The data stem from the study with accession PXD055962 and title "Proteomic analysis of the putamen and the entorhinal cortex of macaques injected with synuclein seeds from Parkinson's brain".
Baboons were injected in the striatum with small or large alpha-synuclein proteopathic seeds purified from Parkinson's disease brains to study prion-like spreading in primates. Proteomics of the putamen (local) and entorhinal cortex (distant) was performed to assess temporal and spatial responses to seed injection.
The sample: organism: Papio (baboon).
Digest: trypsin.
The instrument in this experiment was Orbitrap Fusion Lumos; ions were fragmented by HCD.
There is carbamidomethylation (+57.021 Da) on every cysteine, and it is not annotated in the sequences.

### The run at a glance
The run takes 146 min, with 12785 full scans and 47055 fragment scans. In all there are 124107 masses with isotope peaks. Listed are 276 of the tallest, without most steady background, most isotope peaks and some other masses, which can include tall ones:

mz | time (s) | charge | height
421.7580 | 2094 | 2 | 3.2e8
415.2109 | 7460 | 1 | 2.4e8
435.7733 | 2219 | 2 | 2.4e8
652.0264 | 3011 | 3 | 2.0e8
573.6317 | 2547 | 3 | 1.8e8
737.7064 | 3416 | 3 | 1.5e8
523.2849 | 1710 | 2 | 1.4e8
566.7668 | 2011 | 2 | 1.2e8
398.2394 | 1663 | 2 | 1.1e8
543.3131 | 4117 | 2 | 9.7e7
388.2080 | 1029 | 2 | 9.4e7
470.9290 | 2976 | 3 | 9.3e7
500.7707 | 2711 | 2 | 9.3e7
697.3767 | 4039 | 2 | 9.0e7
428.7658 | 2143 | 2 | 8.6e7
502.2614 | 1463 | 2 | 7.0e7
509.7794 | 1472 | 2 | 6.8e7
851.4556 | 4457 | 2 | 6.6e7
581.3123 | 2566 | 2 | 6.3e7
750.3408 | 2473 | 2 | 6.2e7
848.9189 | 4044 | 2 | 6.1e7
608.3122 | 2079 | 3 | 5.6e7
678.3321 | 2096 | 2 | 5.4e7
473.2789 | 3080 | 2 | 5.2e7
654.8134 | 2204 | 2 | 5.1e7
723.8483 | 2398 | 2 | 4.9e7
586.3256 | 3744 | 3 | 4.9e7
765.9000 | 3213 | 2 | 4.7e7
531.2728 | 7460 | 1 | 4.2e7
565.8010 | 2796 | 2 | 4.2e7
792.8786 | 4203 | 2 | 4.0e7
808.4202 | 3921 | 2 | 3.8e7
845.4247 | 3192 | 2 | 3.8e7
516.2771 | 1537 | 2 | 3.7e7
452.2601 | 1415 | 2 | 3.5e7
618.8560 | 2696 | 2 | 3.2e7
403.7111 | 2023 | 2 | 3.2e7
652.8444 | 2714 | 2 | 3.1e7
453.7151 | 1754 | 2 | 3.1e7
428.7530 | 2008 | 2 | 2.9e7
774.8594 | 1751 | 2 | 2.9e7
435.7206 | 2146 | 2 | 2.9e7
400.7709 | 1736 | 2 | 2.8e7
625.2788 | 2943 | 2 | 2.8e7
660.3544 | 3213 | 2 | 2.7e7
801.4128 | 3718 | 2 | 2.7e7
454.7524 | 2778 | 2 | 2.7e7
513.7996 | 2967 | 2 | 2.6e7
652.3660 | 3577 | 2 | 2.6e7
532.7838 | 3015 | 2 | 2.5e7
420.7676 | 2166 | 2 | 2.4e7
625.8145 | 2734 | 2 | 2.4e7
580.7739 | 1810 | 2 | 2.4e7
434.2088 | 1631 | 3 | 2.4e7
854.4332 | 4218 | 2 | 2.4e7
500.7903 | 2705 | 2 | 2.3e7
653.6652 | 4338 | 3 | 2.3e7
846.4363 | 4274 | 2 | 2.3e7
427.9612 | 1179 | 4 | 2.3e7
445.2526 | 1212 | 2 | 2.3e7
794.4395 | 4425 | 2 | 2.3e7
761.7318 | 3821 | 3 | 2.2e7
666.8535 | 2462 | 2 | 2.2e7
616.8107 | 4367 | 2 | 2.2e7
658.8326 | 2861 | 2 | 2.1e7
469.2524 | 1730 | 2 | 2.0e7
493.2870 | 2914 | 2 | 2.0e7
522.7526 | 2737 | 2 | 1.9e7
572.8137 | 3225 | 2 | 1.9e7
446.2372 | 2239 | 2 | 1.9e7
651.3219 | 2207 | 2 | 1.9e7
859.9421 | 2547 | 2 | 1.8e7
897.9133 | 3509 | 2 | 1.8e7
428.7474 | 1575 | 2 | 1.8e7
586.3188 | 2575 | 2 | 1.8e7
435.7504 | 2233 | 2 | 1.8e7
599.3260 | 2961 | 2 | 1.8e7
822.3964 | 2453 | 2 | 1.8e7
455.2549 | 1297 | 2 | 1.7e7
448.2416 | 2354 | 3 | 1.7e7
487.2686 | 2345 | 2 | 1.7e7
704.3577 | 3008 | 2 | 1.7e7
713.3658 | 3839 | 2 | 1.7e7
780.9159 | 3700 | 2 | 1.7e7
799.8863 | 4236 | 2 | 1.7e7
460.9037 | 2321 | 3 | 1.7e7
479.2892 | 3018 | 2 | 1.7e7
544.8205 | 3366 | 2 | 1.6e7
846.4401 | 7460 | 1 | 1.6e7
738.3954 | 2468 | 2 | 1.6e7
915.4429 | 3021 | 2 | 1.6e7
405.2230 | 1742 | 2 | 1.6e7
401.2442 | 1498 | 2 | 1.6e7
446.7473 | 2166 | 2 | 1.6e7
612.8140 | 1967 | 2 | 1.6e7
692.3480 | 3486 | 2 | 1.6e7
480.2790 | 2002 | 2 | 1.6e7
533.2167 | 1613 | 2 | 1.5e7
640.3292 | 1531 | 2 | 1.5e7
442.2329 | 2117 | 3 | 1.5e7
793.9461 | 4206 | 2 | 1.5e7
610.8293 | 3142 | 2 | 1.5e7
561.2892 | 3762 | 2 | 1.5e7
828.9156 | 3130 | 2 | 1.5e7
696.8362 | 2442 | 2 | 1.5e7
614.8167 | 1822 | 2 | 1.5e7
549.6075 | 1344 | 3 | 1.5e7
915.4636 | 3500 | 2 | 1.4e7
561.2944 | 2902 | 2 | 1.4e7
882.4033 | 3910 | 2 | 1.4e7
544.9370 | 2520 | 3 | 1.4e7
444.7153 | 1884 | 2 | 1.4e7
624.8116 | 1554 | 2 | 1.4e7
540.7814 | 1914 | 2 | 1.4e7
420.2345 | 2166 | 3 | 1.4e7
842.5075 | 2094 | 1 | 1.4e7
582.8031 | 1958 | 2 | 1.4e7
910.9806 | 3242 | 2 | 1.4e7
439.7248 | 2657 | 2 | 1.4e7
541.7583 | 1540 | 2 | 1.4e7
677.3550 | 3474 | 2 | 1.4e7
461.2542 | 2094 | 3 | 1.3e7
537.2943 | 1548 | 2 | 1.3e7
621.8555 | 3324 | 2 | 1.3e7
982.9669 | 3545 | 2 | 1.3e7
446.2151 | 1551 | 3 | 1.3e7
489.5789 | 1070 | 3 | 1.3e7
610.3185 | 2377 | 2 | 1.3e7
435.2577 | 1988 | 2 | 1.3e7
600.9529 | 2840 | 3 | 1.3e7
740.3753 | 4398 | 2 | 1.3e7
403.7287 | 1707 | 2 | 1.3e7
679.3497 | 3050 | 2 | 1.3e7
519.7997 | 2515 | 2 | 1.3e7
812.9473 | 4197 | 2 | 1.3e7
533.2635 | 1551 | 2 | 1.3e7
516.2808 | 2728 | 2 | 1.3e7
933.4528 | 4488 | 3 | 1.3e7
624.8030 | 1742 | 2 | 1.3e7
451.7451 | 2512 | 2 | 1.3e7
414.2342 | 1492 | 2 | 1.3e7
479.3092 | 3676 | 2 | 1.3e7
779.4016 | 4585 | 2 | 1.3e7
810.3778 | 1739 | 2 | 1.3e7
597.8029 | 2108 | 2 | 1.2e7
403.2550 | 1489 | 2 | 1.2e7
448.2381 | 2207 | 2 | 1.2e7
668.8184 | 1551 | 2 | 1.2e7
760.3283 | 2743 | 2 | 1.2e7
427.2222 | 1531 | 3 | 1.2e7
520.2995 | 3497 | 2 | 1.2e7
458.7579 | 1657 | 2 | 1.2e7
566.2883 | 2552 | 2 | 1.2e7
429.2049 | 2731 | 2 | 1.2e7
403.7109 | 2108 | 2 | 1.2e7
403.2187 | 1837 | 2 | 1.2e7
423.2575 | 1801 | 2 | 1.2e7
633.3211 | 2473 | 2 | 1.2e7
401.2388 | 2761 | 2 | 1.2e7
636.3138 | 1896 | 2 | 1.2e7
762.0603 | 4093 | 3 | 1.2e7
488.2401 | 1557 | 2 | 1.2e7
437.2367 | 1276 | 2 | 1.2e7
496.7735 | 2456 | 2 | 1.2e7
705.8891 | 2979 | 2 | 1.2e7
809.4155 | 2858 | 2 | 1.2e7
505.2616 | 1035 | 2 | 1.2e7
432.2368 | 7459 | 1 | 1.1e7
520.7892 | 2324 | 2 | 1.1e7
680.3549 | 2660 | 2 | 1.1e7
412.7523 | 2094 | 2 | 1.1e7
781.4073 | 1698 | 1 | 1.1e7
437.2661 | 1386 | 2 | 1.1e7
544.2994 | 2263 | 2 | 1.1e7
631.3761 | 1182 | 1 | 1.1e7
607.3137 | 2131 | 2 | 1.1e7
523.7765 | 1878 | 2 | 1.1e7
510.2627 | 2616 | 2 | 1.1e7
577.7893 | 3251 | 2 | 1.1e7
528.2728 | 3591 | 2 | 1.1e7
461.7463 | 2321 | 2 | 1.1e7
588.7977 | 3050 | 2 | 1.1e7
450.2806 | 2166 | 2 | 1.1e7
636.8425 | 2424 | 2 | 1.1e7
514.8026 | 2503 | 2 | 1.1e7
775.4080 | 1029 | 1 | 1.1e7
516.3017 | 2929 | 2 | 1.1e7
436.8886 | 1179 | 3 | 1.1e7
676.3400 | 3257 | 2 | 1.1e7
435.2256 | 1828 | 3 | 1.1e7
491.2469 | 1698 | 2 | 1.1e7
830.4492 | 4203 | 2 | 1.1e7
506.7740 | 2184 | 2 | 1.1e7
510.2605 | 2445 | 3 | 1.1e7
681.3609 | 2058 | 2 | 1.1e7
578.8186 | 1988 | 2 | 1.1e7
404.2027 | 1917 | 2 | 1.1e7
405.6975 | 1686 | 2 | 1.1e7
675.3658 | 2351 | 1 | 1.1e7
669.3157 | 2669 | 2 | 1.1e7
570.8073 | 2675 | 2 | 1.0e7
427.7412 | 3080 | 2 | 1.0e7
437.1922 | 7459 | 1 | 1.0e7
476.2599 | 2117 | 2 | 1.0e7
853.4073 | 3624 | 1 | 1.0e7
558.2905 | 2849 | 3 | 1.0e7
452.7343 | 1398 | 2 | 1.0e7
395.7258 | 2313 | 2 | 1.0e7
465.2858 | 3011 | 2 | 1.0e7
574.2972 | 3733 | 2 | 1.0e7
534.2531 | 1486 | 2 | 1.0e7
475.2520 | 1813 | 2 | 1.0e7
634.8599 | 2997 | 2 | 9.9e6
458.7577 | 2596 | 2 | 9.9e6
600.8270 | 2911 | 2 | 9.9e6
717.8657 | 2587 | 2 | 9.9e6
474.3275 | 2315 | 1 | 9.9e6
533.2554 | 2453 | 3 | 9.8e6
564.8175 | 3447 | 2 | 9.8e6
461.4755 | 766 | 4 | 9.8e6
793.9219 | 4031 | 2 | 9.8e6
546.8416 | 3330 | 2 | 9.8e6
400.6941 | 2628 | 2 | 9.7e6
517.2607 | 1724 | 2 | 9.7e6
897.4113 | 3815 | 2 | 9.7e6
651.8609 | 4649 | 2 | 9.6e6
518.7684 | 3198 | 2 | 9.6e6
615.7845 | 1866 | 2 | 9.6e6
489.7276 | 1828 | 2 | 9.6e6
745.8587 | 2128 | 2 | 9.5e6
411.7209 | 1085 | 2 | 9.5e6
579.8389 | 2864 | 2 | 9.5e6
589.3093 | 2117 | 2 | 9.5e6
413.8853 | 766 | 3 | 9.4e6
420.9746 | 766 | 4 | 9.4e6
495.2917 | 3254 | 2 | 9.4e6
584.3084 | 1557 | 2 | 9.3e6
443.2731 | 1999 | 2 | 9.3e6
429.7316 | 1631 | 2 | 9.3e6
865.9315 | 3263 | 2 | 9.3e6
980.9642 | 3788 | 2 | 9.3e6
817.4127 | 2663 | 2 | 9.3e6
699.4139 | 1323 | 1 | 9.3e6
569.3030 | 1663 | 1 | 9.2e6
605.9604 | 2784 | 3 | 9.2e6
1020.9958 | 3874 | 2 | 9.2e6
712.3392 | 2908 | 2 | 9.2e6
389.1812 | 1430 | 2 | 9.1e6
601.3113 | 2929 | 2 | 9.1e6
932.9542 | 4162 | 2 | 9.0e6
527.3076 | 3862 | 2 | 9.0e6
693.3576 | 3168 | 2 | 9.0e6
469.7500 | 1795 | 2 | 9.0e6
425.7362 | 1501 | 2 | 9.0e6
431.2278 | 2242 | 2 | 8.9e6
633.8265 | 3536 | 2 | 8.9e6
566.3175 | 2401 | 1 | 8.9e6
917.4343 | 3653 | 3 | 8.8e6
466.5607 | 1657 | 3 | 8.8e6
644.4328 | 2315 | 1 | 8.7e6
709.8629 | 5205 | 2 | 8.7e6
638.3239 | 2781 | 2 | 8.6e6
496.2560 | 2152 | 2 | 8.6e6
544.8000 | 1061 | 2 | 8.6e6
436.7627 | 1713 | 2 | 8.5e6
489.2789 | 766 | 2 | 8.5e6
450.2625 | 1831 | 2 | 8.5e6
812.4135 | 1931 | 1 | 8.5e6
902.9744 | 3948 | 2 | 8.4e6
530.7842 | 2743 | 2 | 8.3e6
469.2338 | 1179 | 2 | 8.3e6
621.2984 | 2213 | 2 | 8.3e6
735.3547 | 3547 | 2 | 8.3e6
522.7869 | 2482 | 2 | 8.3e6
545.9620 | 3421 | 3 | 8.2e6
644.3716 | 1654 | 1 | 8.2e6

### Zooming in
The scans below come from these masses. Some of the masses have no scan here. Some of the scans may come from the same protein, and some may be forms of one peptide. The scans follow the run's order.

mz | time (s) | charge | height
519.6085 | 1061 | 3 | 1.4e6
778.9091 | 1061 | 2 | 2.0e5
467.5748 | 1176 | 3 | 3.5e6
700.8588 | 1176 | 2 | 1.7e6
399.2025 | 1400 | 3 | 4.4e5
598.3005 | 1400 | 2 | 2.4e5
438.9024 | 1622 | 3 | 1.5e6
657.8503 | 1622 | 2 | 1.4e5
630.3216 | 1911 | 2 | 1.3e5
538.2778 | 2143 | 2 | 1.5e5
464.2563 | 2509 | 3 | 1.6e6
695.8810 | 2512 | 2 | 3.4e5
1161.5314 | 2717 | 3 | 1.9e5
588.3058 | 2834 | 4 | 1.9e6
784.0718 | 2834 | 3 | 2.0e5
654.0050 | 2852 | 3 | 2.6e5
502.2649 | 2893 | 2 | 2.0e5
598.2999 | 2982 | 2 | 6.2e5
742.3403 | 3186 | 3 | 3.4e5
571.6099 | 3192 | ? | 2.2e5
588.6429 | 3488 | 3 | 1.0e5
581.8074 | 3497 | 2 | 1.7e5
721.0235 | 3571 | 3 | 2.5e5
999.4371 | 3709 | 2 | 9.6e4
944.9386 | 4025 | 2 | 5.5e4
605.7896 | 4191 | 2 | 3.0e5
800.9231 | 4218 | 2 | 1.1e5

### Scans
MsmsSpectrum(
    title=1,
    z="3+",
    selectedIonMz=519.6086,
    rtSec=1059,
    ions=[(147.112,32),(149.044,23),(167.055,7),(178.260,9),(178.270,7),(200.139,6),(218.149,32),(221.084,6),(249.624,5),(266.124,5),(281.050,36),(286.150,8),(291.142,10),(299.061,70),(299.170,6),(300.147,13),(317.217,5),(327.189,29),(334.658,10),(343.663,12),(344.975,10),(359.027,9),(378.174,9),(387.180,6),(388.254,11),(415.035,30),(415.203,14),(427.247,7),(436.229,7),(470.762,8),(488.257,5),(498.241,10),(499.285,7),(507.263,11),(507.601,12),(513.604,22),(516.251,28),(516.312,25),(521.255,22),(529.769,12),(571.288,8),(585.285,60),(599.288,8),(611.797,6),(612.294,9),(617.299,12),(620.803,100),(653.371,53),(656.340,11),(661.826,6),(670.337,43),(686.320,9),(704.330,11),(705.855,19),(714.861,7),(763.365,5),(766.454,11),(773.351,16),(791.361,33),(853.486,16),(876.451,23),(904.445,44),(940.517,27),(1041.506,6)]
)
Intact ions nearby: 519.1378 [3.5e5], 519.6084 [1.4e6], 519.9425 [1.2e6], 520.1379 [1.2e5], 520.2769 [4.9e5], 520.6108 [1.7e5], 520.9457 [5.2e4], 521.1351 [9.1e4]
Proposed sequence: RGSNTTSSLHQAVAK
Chance of being right: 99%
From: Cytochrome b-c1 complex subunit 2, mitochondrial (UQCRC2, A0A096NHA5, Papio anubis)
Ion assignments: 147.112: y1, 200.139: y2-H2O, 218.149: y2, 249.624: b5-H2O^2, 266.124: internal HQ, 299.170: internal QAV, 300.147: b6-H2O^2, 317.217: y3, 327.189: y6^2, 343.663: b7-H2O^2, 387.180: b8-H2O^2, 388.254: y4, 415.203: b4, 427.247: y8^2, 436.229: internal HQAV, 470.762: y9^2, 488.257: a5, 498.241: b5-H2O, 499.285: y5-NH3, 513.604: p-H2O^3, 516.251: b5, 516.312: y5, 521.255: b10^2, 585.285: b11^2, 599.288: b6-H2O, 611.797: b12-H2O^2, 612.294: b12-NH3^2, 617.299: b6, 620.803: b12^2, 653.371: y6, 661.826: b13-NH3^2, 670.337: b13^2, 686.320: b7-H2O, 704.330: b7, 705.855: b14^2, 763.365: a8, 766.454: y7, 773.351: b8-H2O, 791.361: b8, 853.486: y8, 876.451: a9, 904.445: b9, 940.517: y9, 1041.506: b10

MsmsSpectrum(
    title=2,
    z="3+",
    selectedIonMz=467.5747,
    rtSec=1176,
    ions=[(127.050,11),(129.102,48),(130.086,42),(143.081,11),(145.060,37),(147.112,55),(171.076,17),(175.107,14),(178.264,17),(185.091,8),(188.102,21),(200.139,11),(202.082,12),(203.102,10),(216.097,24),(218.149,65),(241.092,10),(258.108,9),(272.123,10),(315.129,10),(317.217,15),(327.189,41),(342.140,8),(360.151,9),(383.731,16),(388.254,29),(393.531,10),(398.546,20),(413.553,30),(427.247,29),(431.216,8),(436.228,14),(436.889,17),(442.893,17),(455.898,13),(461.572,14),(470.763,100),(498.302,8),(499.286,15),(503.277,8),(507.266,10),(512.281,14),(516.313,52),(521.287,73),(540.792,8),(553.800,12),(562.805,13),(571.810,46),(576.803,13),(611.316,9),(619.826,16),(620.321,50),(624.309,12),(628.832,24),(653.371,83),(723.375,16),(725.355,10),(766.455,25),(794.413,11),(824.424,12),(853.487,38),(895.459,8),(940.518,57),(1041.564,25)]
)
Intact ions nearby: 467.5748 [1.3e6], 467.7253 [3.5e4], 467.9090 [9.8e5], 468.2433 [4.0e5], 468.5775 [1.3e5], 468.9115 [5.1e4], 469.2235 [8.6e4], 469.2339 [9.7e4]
Relative to scan 1, this peptide measures about 156.10 Da lighter. The peaks in common include that scan's y5, y6, y6^2, y7, y8, y8^2, y9 and y9^2. Moved by the same mass: that scan's b5 to 360.151 (b4 here).
Proposed sequence: GSNTTSSLHQAVAK
Chance of being right: 99%
From: Cytochrome b-c1 complex subunit 2, mitochondrial (UQCRC2, A0A096NHA5, Papio anubis)
Ion assignments: 127.050: b2-H2O, 129.102: y1-H2O, 130.086: y1-NH3, 145.060: b2, 147.112: y1, 175.107: internal TT-CO, 185.091: internal TT-H2O, 188.102: internal NT-CO, 200.139: y2-H2O, 202.082: internal SN, 203.102: internal TT, 216.097: internal NT, 218.149: y2, 241.092: b3-H2O, 317.217: y3, 327.189: y6^2, 342.140: b4-H2O, 360.151: b4, 383.731: y7^2, 388.254: y4, 427.247: y8^2, 436.228: internal HQAV, 461.572: p-H2O^3, 470.763: y9^2, 499.286: y5-NH3, 512.281: y10-H2O^2, 516.313: y5, 521.287: y10^2, 562.805: y11-H2O^2, 571.810: y11^2, 619.826: y12-H2O^2, 620.321: y12-NH3^2, 628.832: y12^2, 653.371: y6, 766.455: y7, 853.487: y8, 940.518: y9, 1041.564: y10

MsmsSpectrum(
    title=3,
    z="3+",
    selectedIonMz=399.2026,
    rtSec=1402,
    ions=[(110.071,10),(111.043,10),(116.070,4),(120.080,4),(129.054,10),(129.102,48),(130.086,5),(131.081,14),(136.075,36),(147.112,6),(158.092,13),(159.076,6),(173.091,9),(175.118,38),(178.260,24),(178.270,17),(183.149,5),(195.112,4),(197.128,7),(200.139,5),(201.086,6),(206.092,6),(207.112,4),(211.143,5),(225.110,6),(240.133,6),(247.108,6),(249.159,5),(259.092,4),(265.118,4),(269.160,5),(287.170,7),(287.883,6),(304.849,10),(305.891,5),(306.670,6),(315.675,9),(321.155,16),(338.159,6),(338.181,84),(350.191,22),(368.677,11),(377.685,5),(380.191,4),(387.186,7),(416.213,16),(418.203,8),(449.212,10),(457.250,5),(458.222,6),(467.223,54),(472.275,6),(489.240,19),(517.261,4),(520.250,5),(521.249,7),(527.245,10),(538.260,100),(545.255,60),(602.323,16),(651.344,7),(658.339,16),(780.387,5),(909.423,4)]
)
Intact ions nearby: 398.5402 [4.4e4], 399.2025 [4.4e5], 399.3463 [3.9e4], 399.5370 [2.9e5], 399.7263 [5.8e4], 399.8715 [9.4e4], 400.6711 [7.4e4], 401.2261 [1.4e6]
Proposed sequence: SAKEEIAEYR
Chance of being right: 99%
From: Neurofilament medium polypeptide (NEFM, A0A2I3LY52, Papio anubis)
Ion assignments: 131.081: a2, 136.075: Y immonium, 158.092: y1-NH3, 159.076: b2, 173.091: internal AE-CO, 175.118: y1, 200.139: internal AK, 201.086: internal AE, 225.110: y3-H2O^2, 259.092: internal EE, 269.160: b3-H2O, 287.170: b3, 321.155: y2-NH3, 338.181: y2, 387.186: internal KEE, 416.213: b4, 449.212: y3-H2O, 458.222: internal AKEE, 467.223: y3, 517.261: a5, 520.250: y4-H2O, 527.245: b5-H2O, 538.260: y4, 545.255: b5, 651.344: y5, 658.339: b6, 780.387: y6, 909.423: y7

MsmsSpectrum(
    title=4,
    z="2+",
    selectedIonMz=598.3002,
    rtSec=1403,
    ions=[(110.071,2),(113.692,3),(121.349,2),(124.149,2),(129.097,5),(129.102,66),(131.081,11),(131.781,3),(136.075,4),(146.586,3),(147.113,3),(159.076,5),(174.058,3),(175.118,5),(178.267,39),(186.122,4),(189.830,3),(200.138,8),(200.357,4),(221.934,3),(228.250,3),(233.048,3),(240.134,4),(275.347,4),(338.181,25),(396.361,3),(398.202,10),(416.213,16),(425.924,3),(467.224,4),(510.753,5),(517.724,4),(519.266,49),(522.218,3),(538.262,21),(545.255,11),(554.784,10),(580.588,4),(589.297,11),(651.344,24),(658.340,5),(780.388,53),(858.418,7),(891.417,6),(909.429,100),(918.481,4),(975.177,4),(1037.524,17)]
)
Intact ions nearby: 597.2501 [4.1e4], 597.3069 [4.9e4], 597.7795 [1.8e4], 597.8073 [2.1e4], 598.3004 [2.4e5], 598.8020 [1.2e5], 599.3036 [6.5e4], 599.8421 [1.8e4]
Same neutral mass as scan 3, in a different charge state and at about the same time. The peaks in common include that scan's b6, y1, y2, y3, y4, y5, y6 and y7.
Proposed sequence: SAKEEIAEYR
Chance of being right: 99%
From: Neurofilament medium polypeptide (NEFM, A0A2I3LY52, Papio anubis)
Ion assignments: 131.081: a2, 136.075: Y immonium, 159.076: b2, 175.118: y1, 200.138: internal AK, 338.181: y2, 398.202: b4-H2O, 416.213: b4, 467.224: y3, 510.753: y8-NH3^2, 519.266: y8^2, 538.262: y4, 545.255: b5, 554.784: y9^2, 589.297: p-H2O^2, 651.344: y5, 658.340: b6, 780.388: y6, 858.418: b8, 891.417: y7-H2O, 909.429: y7, 1037.524: y8

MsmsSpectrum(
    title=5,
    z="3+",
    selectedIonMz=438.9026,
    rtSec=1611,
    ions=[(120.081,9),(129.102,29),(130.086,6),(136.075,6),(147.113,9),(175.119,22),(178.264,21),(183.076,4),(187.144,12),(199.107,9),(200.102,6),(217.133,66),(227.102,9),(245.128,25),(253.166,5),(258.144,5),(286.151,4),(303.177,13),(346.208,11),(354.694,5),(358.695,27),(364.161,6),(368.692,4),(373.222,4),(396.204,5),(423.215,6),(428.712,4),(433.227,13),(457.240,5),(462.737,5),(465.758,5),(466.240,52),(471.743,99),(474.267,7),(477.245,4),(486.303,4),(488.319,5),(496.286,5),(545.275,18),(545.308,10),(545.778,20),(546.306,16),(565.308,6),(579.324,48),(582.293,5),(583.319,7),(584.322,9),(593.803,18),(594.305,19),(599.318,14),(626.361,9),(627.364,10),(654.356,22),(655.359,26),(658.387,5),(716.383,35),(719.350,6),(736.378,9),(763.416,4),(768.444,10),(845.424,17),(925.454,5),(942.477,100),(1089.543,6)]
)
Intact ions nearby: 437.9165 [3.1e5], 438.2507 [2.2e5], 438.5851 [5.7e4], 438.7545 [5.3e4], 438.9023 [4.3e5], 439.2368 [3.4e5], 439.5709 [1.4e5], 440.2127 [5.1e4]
Proposed sequence: KPFPEHLYQR
Chance of being right: 99%
From: Dihydropyrimidinase-related protein 1 (CRMP1, A0A2I3MUP5, Papio anubis)
Ion assignments: 120.081: F immonium, 136.075: Y immonium, 175.119: y1, 199.107: internal PE-CO, 217.133: internal PF-CO, 227.102: internal PE, 245.128: internal PF, 286.151: y2-NH3, 303.177: y2, 358.695: y5^2, 364.161: internal PEH, 368.692: b6^2, 373.222: b3, 396.204: y9^3, 423.215: y6^2, 433.227: p-NH3^3, 462.737: y7-H2O^2, 466.240: y3, 471.743: y7^2, 477.245: internal PEHL, 545.275: y8^2, 545.778: y8^2 13C, 579.324: y4, 582.293: b5-NH3, 593.803: y9^2, 594.305: y9^2 13C, 599.318: b5, 716.383: y5, 719.350: b6-NH3, 736.378: b6, 845.424: y6, 925.454: y7-NH3, 942.477: y7, 1089.543: y8
Another precursor seems to contribute: LRPESALAQAQK (3+), giving 147.113: y1, 346.208: y3, 474.267: y4, 496.286: b4, 583.319: b5, 654.356: b6, 658.387: y6

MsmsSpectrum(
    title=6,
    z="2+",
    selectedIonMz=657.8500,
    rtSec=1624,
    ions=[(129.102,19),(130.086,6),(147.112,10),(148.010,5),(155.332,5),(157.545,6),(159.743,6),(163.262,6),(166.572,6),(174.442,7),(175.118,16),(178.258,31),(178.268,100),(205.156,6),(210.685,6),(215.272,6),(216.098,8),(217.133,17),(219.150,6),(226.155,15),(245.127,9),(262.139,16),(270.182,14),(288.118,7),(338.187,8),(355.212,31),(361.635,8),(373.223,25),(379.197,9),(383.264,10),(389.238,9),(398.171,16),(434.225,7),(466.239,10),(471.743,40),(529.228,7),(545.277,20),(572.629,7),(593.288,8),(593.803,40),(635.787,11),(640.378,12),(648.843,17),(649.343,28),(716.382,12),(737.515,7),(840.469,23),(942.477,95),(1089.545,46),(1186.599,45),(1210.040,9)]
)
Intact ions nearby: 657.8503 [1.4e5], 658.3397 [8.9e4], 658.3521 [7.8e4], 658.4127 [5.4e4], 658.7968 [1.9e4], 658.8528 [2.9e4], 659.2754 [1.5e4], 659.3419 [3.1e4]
The same neutral mass as scan 5, in a different charge state and at about the same time. Shared peaks include scan 5's y1, y3, y5, y7, y7^2, y8, y8^2 and y9^2.
Proposed sequence: KPFPEHLYQR
Chance of being right: 99%
From: Dihydropyrimidinase-related protein 1 (CRMP1, A0A2I3MUP5, Papio anubis)
Ion assignments: 175.118: y1, 217.133: internal PF-CO, 226.155: b2, 245.127: internal PF, 355.212: b3-H2O, 373.223: b3, 466.239: y3, 471.743: y7^2, 545.277: y8^2, 593.803: y9^2, 648.843: p-H2O^2, 649.343: p-NH3^2, 716.382: y5, 942.477: y7, 1089.545: y8, 1186.599: y9

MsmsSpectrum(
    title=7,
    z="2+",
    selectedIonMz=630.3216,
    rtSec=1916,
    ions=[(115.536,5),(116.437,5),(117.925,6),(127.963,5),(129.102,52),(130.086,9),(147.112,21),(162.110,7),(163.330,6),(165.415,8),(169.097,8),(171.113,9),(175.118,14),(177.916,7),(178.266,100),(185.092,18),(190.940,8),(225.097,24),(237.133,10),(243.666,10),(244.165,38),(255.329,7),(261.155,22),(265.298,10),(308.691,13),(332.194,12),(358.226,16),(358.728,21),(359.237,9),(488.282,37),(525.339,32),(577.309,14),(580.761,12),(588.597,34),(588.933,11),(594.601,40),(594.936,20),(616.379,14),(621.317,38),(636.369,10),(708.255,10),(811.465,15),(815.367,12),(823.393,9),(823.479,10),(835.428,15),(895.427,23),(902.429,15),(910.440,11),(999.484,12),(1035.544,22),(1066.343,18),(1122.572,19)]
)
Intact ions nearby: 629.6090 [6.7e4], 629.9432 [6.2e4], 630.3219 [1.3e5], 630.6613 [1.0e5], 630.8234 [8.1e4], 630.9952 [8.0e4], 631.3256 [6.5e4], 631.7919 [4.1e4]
Proposed sequence: HSTVFENLANK
Chance of being right: 99%
From: Serotransferrin (TF, A0A8I5MY54, Papio anubis)
Ion assignments: 129.102: y1-H2O, 130.086: y1-NH3, 147.112: y1, 225.097: b2, 261.155: y2, 332.194: y3, 621.317: p-H2O^2, 815.367: b7, 835.428: y7, 910.440: b8-H2O, 999.484: b9, 1035.544: y9, 1122.572: y10

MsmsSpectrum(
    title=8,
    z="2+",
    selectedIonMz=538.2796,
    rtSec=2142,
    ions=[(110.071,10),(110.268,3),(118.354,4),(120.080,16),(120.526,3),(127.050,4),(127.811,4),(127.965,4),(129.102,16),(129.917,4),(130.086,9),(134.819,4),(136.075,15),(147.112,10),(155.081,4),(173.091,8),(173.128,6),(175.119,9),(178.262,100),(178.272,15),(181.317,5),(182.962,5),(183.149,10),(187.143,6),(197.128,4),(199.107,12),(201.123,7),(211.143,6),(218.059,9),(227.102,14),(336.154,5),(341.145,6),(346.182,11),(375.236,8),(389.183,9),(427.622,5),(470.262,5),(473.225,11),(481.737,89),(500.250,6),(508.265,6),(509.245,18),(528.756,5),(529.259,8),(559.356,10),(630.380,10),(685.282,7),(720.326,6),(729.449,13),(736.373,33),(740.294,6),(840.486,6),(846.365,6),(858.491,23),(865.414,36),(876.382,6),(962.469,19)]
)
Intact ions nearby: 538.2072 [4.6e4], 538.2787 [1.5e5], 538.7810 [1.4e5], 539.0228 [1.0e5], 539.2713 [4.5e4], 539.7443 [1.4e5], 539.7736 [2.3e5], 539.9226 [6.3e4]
Proposed sequence: LPENLYNGR
Chance of being right: 99%
From: Cytochrome b-c1 complex subunit 7 (A0A2I3MSB6, Papio anubis)
Ion assignments: 136.075: Y immonium, 175.119: y1, 183.149: a2, 211.143: b2, 341.145: internal PEN, 346.182: y3, 473.225: y8-NH3^2, 481.737: y8^2, 509.245: y4, 736.373: y6, 865.414: y7, 962.469: y8

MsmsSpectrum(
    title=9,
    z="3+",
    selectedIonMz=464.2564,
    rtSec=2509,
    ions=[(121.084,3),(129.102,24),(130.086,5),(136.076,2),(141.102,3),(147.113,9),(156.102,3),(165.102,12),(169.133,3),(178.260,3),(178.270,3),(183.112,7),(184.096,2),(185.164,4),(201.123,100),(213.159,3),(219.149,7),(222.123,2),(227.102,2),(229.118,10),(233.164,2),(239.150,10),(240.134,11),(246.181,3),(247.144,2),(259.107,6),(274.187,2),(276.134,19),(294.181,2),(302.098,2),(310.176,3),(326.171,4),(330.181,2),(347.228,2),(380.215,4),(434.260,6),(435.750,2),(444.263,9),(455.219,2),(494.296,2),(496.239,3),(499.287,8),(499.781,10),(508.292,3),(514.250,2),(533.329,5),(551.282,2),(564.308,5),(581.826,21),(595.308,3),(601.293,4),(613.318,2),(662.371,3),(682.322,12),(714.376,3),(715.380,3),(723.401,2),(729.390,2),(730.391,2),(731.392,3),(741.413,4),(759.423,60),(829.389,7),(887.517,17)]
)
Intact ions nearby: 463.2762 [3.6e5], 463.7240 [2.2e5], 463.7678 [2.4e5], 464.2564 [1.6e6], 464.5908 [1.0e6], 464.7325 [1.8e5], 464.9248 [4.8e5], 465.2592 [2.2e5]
Proposed sequence: DLFQKPEVSTVK
Chance of being right: 99%
From: Heat shock 70 kDa protein 12A (HSPA12A, A0A2I3LY16, Papio anubis)
Ion assignments: 129.102: y1-H2O, 130.086: y1-NH3, 147.113: y1, 201.123: a2, 227.102: internal PE, 229.118: b2, 246.181: y2, 276.134: internal FQ, 326.171: internal PEV, 347.228: y3, 380.215: y7^2, 434.260: y4, 435.750: y8-NH3^2, 444.263: y8^2, 499.287: y9-H2O^2, 499.781: y9-NH3^2, 508.292: y9^2, 514.250: internal PEVST, 533.329: y5, 581.826: y10^2, 613.318: internal PEVSTV, 662.371: y6, 729.390: b6, 741.413: y7-H2O, 759.423: y7, 887.517: y8

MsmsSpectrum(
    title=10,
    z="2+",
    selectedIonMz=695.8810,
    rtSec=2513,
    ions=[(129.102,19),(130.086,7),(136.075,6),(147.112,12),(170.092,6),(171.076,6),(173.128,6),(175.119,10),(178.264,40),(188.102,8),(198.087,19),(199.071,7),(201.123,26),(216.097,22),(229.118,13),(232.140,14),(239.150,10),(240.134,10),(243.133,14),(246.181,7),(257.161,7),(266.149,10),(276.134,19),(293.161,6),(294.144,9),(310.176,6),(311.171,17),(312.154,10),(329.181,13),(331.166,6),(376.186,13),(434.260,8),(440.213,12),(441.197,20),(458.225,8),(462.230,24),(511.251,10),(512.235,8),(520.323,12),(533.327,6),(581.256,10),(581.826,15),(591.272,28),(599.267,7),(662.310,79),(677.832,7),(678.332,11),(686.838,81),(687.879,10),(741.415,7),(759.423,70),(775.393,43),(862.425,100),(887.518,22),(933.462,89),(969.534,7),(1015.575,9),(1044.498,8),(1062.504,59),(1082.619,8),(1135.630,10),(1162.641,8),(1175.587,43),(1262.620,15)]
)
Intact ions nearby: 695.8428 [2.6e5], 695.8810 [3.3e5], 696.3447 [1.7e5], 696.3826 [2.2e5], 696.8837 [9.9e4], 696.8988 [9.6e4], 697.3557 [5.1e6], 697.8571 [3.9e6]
Same neutral mass as scan 9, in a different charge state and at about the same time. Recurring here: scan 9's b2, y1, y2, y4, y5, y7, y8 and y10^2.
Proposed sequence: DLFQKPEVSTVK
Chance of being right: 99%
From: Heat shock 70 kDa protein 12A (HSPA12A, A0A2I3LY16, Papio anubis)
Ion assignments: 129.102: y1-H2O, 130.086: y1-NH3, 147.112: y1, 201.123: a2, 229.118: b2, 246.181: y2, 376.186: b3, 434.260: y4, 533.327: y5, 581.826: y10^2, 741.415: y7-H2O, 759.423: y7, 887.518: y8, 1015.575: y9, 1162.641: y10
Another precursor seems to contribute: QSLEASLAETEGR (2+), giving 175.119: y1, 216.097: b2, 232.140: y2, 329.181: b3, 458.225: b4, 462.230: y4, 591.272: y5, 662.310: y6, 775.393: y7, 862.425: y8, 933.462: y9, 1062.504: y10, 1175.587: y11, 1262.620: y12

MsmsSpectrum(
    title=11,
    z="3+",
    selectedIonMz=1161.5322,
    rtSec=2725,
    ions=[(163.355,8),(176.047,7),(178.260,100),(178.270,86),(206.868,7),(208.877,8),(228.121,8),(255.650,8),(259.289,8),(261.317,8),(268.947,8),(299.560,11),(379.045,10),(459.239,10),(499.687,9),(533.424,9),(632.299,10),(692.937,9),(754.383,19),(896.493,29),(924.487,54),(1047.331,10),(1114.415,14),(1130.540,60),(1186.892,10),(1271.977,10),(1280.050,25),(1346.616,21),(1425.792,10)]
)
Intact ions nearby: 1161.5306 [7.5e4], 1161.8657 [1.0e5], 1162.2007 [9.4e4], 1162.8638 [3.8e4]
Proposed sequence: SAGRPDAVGLPGPGGSEDTNSDVSEPSGSAVSSPGER
Chance of being right: 60%
From: Dihydropyrimidinase-related protein 1 (CRMP1, A0A2I3MUP5, Papio anubis), if the peptide is right
Ion assignments: 632.299: y6, 754.383: b8, 896.493: a10, 924.487: b10, 1130.540: y12, 1280.050: y27^2, 1346.616: y14

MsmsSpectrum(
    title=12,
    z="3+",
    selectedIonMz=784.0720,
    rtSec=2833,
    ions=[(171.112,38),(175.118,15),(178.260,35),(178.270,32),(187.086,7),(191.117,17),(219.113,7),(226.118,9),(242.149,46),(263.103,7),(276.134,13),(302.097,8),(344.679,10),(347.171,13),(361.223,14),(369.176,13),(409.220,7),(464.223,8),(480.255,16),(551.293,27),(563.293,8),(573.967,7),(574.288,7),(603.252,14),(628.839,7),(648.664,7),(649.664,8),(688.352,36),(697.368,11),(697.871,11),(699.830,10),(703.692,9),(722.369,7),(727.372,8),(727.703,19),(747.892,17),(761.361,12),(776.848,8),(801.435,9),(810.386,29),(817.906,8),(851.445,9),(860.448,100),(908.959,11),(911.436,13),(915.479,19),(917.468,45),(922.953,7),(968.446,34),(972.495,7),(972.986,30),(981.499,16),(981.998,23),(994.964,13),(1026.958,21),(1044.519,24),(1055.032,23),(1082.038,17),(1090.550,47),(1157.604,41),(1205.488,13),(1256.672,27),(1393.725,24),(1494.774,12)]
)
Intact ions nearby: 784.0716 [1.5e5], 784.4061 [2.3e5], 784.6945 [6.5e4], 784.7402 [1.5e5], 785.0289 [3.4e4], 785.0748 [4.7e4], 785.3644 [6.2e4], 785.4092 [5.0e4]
Proposed sequence: AVAFQNPQTHVIENLHAAAYR
Chance of being right: 99%
From: Cytochrome b-c1 complex subunit 2, mitochondrial (UQCRC2, A0A096NHA5, Papio anubis)
Ion assignments: 171.112: b2, 175.118: y1, 191.117: internal AF-CO, 219.113: internal AF, 226.118: internal PQ, 242.149: b3, 276.134: internal FQ, 344.679: y6^2, 347.171: internal AFQ, 409.220: y3, 464.223: internal PQTH, 480.255: y4, 551.293: y5, 563.293: internal PQTHV, 628.839: y11^2, 688.352: y6, 697.368: y12^2, 697.871: y12^2 13C, 703.692: y18^3, 727.372: y19^3, 727.703: y19^3 13C, 747.892: y13^2, 801.435: y7, 851.445: y15-H2O^2, 860.448: y15^2, 908.959: y16-NH3^2, 915.479: y8, 917.468: y16^2, 972.495: y17-H2O^2, 972.986: y17-NH3^2, 981.499: y17^2, 981.998: y17^2 13C, 1044.519: y9, 1055.032: y18^2, 1082.038: y19-NH3^2, 1090.550: y19^2, 1157.604: y10, 1256.672: y11, 1393.725: y12, 1494.774: y13

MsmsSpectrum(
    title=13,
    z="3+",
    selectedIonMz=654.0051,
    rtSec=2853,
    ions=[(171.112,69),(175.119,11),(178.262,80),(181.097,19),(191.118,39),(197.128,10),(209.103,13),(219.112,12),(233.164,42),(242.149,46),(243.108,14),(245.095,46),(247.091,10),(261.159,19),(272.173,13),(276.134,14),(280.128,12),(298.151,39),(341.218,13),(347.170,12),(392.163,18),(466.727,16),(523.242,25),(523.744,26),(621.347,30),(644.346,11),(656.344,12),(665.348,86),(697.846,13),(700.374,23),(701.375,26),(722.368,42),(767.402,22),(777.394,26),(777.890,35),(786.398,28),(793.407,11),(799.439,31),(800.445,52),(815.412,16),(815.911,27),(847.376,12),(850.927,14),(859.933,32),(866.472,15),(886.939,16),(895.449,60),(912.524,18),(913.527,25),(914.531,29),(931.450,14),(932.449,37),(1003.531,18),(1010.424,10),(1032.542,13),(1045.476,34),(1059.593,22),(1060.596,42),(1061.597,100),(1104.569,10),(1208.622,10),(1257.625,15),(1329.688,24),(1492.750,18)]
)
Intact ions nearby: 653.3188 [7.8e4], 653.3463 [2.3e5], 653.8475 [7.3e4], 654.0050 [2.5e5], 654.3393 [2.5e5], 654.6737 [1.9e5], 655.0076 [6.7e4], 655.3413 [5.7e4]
Compared with scan 12, this peptide measures about 390.20 Da lighter. The peaks in common include scan 12's b2 and b3. Shifted by that mass: scan 12's y6 to 298.151 (y3 here), y10 to 767.402 (y7 here), y11 to 866.472 (y8 here), y12 to 1003.531 (y9 here), y13 to 1104.569 (y10 here).
Proposed sequence: AVAFQNPQTHVIENLHAA
Chance of being right: 99%
From: Cytochrome b-c1 complex subunit 2, mitochondrial (UQCRC2, A0A096NHA5, Papio anubis)
Ion assignments: 171.112: b2, 242.149: b3, 298.151: y3, 347.170: internal AFQ, 656.344: y12-H2O^2, 665.348: y12^2, 722.368: y13^2, 767.402: y7, 777.394: y14-H2O^2, 777.890: y14-NH3^2, 786.398: y14^2, 850.927: y15-H2O^2, 859.933: y15^2, 866.472: y8, 886.939: y16-NH3^2, 895.449: y16^2, 1003.531: y9, 1104.569: y10, 1329.688: y12

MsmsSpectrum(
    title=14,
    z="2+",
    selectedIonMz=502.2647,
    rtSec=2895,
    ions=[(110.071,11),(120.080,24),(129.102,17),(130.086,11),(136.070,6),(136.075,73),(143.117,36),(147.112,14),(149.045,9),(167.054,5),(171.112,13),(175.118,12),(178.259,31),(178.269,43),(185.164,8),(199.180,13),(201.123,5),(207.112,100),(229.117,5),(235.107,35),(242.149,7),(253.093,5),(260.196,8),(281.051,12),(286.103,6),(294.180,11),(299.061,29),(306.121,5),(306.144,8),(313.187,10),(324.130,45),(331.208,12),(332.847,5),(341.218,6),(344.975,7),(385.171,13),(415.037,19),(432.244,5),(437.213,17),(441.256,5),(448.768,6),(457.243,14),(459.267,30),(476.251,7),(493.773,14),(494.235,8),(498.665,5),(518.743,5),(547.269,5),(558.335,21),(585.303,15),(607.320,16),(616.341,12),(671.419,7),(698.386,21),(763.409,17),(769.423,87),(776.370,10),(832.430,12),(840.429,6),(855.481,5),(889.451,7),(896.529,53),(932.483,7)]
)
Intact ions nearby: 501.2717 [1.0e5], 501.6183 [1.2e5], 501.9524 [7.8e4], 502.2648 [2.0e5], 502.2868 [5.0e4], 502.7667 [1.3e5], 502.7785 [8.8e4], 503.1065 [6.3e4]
Proposed sequence: AYALQYFK
Chance of being right: 99%
From: Heat shock 70 kDa protein 12A (HSPA12A, A0A2I3LY16, Papio anubis)
Ion assignments: 120.080: F immonium, 129.102: y1-H2O, 130.086: y1-NH3, 136.075: Y immonium, 147.112: y1, 207.112: a2, 235.107: b2, 294.180: y2, 306.144: b3, 313.187: internal ALQ, 457.243: y3, 476.251: internal YALQ, 585.303: y4, 698.386: y5, 769.423: y6, 932.483: y7

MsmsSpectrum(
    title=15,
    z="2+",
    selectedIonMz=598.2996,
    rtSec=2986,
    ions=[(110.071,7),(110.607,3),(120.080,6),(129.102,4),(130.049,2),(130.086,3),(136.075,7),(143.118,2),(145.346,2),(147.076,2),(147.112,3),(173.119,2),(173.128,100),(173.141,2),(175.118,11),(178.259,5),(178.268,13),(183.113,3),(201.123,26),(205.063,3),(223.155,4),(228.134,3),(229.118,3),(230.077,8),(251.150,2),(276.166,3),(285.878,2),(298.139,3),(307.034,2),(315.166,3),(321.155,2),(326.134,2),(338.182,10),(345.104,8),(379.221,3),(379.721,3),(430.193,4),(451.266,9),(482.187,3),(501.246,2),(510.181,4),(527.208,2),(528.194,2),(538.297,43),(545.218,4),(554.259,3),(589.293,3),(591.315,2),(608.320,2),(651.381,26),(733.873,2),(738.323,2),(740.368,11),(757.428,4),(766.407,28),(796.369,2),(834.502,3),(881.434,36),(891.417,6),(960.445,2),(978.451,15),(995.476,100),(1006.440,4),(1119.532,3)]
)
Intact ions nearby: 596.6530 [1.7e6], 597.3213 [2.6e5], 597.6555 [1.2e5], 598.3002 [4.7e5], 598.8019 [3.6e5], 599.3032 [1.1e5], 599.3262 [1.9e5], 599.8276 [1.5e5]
Proposed sequence: SLNDAVFASGSK
Chance of being right: 90%
From: Chromosome 2 open reading frame 92 (C2orf92, A0A2I3LZS9, Papio anubis)
Ion assignments: 120.080: F immonium, 129.102: y1-H2O, 130.086: y1-NH3, 147.112: y1, 173.128: a2, 183.113: b2-H2O, 201.123: b2, 228.134: internal LN, 230.077: internal ND, 298.139: b3-NH3, 315.166: b3, 430.193: b4, 589.293: p-H2O^2, 766.407: y8, 881.434: y9, 978.451: y10-NH3, 995.476: y10

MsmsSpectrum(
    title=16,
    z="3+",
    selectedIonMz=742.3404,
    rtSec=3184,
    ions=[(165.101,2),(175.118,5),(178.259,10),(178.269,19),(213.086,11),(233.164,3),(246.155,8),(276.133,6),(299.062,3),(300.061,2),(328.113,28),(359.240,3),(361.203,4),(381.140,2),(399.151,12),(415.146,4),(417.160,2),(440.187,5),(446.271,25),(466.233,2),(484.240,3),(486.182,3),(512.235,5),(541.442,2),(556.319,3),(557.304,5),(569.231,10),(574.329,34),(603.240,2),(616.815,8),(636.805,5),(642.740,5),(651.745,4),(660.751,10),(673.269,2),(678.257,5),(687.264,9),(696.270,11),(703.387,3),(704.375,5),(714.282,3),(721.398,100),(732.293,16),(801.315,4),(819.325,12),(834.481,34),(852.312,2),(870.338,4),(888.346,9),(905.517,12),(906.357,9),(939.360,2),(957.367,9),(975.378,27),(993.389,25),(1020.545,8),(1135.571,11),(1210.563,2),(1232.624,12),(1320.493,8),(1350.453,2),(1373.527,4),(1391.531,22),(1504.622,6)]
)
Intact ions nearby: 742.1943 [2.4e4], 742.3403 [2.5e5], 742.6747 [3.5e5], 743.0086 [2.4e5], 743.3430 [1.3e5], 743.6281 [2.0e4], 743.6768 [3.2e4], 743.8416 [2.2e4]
Proposed sequence: SGSAHEYSSSPDDAIFQSLAR
Chance of being right: 99%
From: Carboxypeptidase E (CPE, A0A096MYE8, Papio anubis)
Ion assignments: 175.118: y1, 213.086: internal PD, 246.155: y2, 276.133: internal FQ, 328.113: internal PDD, 359.240: y3, 361.203: y6^2, 399.151: internal PDDA, 415.146: internal SPDD, 440.187: b5, 446.271: y4, 512.235: internal PDDAI, 556.319: y5-H2O, 557.304: y5-NH3, 569.231: b6, 574.329: y5, 603.240: b12^2, 616.815: y11^2, 651.745: b13-H2O^2, 660.751: b13^2, 687.264: b14-H2O^2, 696.270: b14^2, 703.387: y6-H2O, 704.375: y6-NH3, 714.282: b7-H2O, 721.398: y6, 732.293: b7, 801.315: b8-H2O, 819.325: b8, 834.481: y7, 888.346: b9-H2O, 905.517: y8, 906.357: b9, 975.378: b10-H2O, 993.389: b10, 1020.545: y9, 1135.571: y10, 1232.624: y11, 1320.493: b13, 1373.527: b14-H2O, 1391.531: b14, 1504.622: b15

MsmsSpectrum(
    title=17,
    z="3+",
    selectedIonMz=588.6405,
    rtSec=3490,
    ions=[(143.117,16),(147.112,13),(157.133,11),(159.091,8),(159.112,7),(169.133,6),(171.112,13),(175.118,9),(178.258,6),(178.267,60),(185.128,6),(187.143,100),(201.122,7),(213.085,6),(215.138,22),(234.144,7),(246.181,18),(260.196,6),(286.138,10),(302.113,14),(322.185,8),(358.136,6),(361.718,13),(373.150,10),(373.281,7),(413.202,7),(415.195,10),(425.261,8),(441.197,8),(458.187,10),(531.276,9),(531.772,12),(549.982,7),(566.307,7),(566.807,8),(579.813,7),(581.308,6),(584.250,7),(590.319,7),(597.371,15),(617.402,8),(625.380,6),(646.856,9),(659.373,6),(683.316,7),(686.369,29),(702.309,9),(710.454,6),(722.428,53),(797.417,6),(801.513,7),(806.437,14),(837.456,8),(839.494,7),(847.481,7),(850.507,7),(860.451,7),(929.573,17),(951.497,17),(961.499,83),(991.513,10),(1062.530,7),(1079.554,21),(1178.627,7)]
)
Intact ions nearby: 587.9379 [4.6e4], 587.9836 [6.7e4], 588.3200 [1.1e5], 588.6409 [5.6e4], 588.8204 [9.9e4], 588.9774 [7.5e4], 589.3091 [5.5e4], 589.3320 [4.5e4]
Proposed sequence: unassigned

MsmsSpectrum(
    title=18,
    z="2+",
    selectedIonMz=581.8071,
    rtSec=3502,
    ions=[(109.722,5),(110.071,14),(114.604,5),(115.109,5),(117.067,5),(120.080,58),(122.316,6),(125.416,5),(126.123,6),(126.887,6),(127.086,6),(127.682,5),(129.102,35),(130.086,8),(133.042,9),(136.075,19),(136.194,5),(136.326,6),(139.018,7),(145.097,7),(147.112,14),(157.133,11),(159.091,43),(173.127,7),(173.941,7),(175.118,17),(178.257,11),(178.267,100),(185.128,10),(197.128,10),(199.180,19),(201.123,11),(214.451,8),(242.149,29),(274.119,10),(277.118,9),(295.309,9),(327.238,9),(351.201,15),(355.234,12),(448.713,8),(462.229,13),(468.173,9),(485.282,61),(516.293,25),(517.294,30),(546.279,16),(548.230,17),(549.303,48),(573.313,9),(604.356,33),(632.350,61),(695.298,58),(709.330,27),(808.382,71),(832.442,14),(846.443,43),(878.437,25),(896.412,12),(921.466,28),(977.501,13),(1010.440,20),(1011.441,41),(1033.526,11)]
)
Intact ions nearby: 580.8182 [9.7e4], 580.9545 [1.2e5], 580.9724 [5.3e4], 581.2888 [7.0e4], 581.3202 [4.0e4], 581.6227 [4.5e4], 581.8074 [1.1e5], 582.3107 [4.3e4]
Proposed sequence: AGLILFGNDDK
Chance of being right: 99%
From: 10-formyltetrahydrofolate dehydrogenase (ALDH1L1, A0A096N9E1, Papio anubis)
Ion assignments: 120.080: F immonium, 129.102: y1-H2O, 130.086: y1-NH3, 147.112: y1, 242.149: b3, 327.238: a4, 355.234: b4, 548.230: y5, 695.298: y6, 808.382: y7, 921.466: y8
Another precursor seems to contribute: RSIQFVDWCPTGFK (3+), giving 351.201: y3, 485.282: b4, 549.303: y5, 632.350: b5, 709.330: y6, 846.443: b7, 1010.440: y8

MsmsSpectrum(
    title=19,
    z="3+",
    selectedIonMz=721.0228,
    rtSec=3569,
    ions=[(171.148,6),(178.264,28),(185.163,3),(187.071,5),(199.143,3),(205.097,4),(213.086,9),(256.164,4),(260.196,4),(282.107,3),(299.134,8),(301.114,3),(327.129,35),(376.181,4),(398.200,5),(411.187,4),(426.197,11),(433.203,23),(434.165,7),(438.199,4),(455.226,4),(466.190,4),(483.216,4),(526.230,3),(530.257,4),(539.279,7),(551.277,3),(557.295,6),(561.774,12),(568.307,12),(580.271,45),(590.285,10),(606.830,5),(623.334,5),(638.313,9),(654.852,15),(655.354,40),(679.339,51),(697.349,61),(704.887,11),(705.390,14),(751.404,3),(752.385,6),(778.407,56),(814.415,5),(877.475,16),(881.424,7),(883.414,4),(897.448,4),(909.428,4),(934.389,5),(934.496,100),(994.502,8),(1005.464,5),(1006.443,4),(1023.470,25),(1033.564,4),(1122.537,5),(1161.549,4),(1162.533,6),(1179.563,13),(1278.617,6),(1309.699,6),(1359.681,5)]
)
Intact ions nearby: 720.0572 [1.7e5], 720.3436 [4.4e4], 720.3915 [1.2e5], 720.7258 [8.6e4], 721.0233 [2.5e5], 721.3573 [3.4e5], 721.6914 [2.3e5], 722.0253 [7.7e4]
Proposed sequence: unknown

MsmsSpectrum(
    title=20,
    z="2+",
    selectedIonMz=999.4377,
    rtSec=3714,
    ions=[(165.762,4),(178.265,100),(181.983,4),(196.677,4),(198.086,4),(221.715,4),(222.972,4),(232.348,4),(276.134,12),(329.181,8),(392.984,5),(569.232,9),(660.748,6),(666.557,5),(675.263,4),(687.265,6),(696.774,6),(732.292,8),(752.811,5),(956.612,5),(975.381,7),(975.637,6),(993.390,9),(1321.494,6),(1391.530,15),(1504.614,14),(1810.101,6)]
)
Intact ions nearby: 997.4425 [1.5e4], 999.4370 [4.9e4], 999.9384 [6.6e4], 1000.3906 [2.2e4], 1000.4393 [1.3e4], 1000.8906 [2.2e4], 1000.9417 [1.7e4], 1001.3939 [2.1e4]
Compared with scan 16, the neutral mass is about 227.14 Da lighter. Recurring here: that scan's b6, b7, b10, b13^2, b14 and b15.
Proposed sequence: SGSAHEYSSSPDDAIFQSL
Chance of being right: 90%
From: Carboxypeptidase E (CPE, A0A096MYE8, Papio anubis)
Ion assignments: 329.181: y3-H2O, 569.232: b6, 660.748: b13^2, 687.265: b14-H2O^2, 732.292: b7, 752.811: b15^2, 975.381: b10-H2O, 993.390: b10, 1391.530: b14, 1504.614: b15

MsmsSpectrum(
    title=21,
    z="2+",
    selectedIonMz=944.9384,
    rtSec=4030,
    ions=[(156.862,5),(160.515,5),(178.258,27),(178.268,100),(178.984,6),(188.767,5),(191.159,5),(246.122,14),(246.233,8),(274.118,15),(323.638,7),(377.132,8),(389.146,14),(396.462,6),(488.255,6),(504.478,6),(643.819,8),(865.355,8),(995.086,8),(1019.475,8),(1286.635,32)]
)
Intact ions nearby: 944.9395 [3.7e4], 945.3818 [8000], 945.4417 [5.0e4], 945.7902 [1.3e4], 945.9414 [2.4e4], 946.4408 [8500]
Proposed sequence: SWDVDPGICNLDEQLK
Chance of being right: 90%
From: Microtubule associated protein 1S (MAP1S, A0A8I5NKP4, Papio anubis)
Ion assignments: 246.122: a2, 274.118: b2, 389.146: b3, 643.819: y11^2, 1019.475: y8, 1286.635: y11

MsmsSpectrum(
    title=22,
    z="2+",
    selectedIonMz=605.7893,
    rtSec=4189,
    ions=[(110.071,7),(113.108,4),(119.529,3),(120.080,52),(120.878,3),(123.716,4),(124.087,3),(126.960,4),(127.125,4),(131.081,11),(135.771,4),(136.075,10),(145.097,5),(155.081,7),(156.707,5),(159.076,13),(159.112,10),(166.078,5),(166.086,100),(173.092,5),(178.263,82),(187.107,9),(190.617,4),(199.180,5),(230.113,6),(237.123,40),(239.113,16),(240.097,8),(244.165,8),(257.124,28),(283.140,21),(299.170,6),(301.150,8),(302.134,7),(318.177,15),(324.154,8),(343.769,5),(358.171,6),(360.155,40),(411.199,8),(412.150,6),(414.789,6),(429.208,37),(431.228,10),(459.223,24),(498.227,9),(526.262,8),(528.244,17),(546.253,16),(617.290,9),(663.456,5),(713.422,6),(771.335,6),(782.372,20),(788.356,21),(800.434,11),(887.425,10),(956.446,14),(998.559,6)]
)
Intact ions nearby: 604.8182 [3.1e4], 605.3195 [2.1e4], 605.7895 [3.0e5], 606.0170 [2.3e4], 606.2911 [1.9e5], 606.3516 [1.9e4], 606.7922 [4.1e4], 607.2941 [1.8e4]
Proposed sequence: ATQQPFDVSAF
Chance of being right: 99%
From: Cytochrome b-c1 complex subunit 2, mitochondrial (UQCRC2, A0A096NHA5, Papio anubis)
Ion assignments: 120.080: F immonium, 131.081: internal SA-CO, 145.097: a2, 155.081: b2-H2O, 159.076: internal SA, 159.112: internal VS-CO, 166.086: y1, 173.092: b2, 187.107: internal VS, 230.113: internal TQ, 237.123: y2, 257.124: internal QQ, 283.140: b3-H2O, 301.150: b3, 302.134: internal DVS, 324.154: y3, 358.171: internal TQQ, 360.155: internal PFD, 411.199: b4-H2O, 429.208: b4, 459.223: internal PFDV, 526.262: b5, 546.253: internal PFDVS, 617.290: internal PFDVSA, 771.335: b7-NH3, 782.372: y7, 788.356: b7, 887.425: b8, 956.446: b9-H2O

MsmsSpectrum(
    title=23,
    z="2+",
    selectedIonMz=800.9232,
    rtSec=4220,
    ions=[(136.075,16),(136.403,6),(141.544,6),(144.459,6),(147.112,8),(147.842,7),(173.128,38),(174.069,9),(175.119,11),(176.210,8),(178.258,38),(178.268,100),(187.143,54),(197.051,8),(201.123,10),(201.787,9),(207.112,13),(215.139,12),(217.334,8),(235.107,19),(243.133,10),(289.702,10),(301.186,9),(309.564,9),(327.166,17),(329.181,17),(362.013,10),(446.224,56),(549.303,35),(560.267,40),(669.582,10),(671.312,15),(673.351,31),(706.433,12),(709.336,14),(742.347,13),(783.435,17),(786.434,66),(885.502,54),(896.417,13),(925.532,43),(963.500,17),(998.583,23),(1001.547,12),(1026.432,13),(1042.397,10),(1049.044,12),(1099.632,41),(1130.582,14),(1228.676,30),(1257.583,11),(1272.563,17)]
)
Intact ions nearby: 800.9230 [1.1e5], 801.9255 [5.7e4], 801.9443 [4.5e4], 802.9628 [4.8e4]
Proposed sequence: GDSLETLVLLNPSDK
Chance of being right: 99%
From: Microtubule associated protein 1S (MAP1S, A0A8I5NKP4, Papio anubis)
Ion assignments: 147.112: y1, 446.224: y4, 560.267: y5, 673.351: y6, 786.434: y7, 885.502: y8, 998.583: y9, 1099.632: y10, 1228.676: y11

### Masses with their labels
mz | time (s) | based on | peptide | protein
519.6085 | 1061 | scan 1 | RGSNTTSSLHQAVAK | UQCRC2
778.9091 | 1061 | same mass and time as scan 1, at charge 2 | RGSNTTSSLHQAVAK | UQCRC2
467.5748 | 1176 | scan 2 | GSNTTSSLHQAVAK | UQCRC2
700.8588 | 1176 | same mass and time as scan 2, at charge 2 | GSNTTSSLHQAVAK | UQCRC2
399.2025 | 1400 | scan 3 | SAKEEIAEYR | NEFM
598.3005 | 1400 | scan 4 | SAKEEIAEYR | NEFM
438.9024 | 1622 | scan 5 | KPFPEHLYQR | CRMP1
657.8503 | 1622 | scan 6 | KPFPEHLYQR | CRMP1
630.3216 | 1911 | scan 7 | HSTVFENLANK | Serotransferrin (A0A8I5MY54)
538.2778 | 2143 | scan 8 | LPENLYNGR | Cytochrome b-c1 complex subunit 7 (A0A2I3MSB6)
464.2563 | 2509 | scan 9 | DLFQKPEVSTVK | HSPA12A
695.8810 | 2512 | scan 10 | DLFQKPEVSTVK | HSPA12A
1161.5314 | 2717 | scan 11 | SAGRPDAVGLPGPGGSEDTNSDVSEPSGSAVSSPGER (uncertain) | CRMP1, if the peptide is right
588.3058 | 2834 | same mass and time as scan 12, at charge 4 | AVAFQNPQTHVIENLHAAAYR | UQCRC2
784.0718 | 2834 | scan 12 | AVAFQNPQTHVIENLHAAAYR | UQCRC2
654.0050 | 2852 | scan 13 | AVAFQNPQTHVIENLHAA | UQCRC2
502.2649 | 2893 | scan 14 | AYALQYFK | HSPA12A
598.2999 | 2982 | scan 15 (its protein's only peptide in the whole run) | SLNDAVFASGSK | C2orf92 (rests on one peptide)
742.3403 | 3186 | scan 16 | SGSAHEYSSSPDDAIFQSLAR | CPE
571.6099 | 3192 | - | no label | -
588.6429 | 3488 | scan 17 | no label | -
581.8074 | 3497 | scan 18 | AGLILFGNDDK | ALDH1L1
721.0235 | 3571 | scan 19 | no label | -
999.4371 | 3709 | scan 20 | SGSAHEYSSSPDDAIFQSL | CPE
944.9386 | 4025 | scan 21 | SWDVDPGICNLDEQLK | MAP1S
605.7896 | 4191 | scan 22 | ATQQPFDVSAF | UQCRC2
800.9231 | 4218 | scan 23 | GDSLETLVLLNPSDK | MAP1S

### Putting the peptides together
- Scans 1, 2, 12, 13 and 22: 5 peptides of Cytochrome b-c1 complex subunit 2, mitochondrial (UQCRC2, A0A096NHA5, Papio anubis). These scans cover residues 163-183 and 301-326 of its 453 residues.
- Scans 9, 10 and 14: 2 peptides of Heat shock 70 kDa protein 12A (HSPA12A, A0A2I3LY16, Papio anubis). These scans cover residues 187-194 and 482-493 of its 692 residues.
- Scans 16 and 20: 2 peptides of Carboxypeptidase E (CPE, A0A096MYE8, Papio anubis). These scans cover residues 263-283 of its 476 residues.
- Scans 21 and 23: 2 peptides of Microtubule associated protein 1S (MAP1S, A0A8I5NKP4, Papio anubis). These scans cover residues 43-58 and 82-96 of its 1066 residues.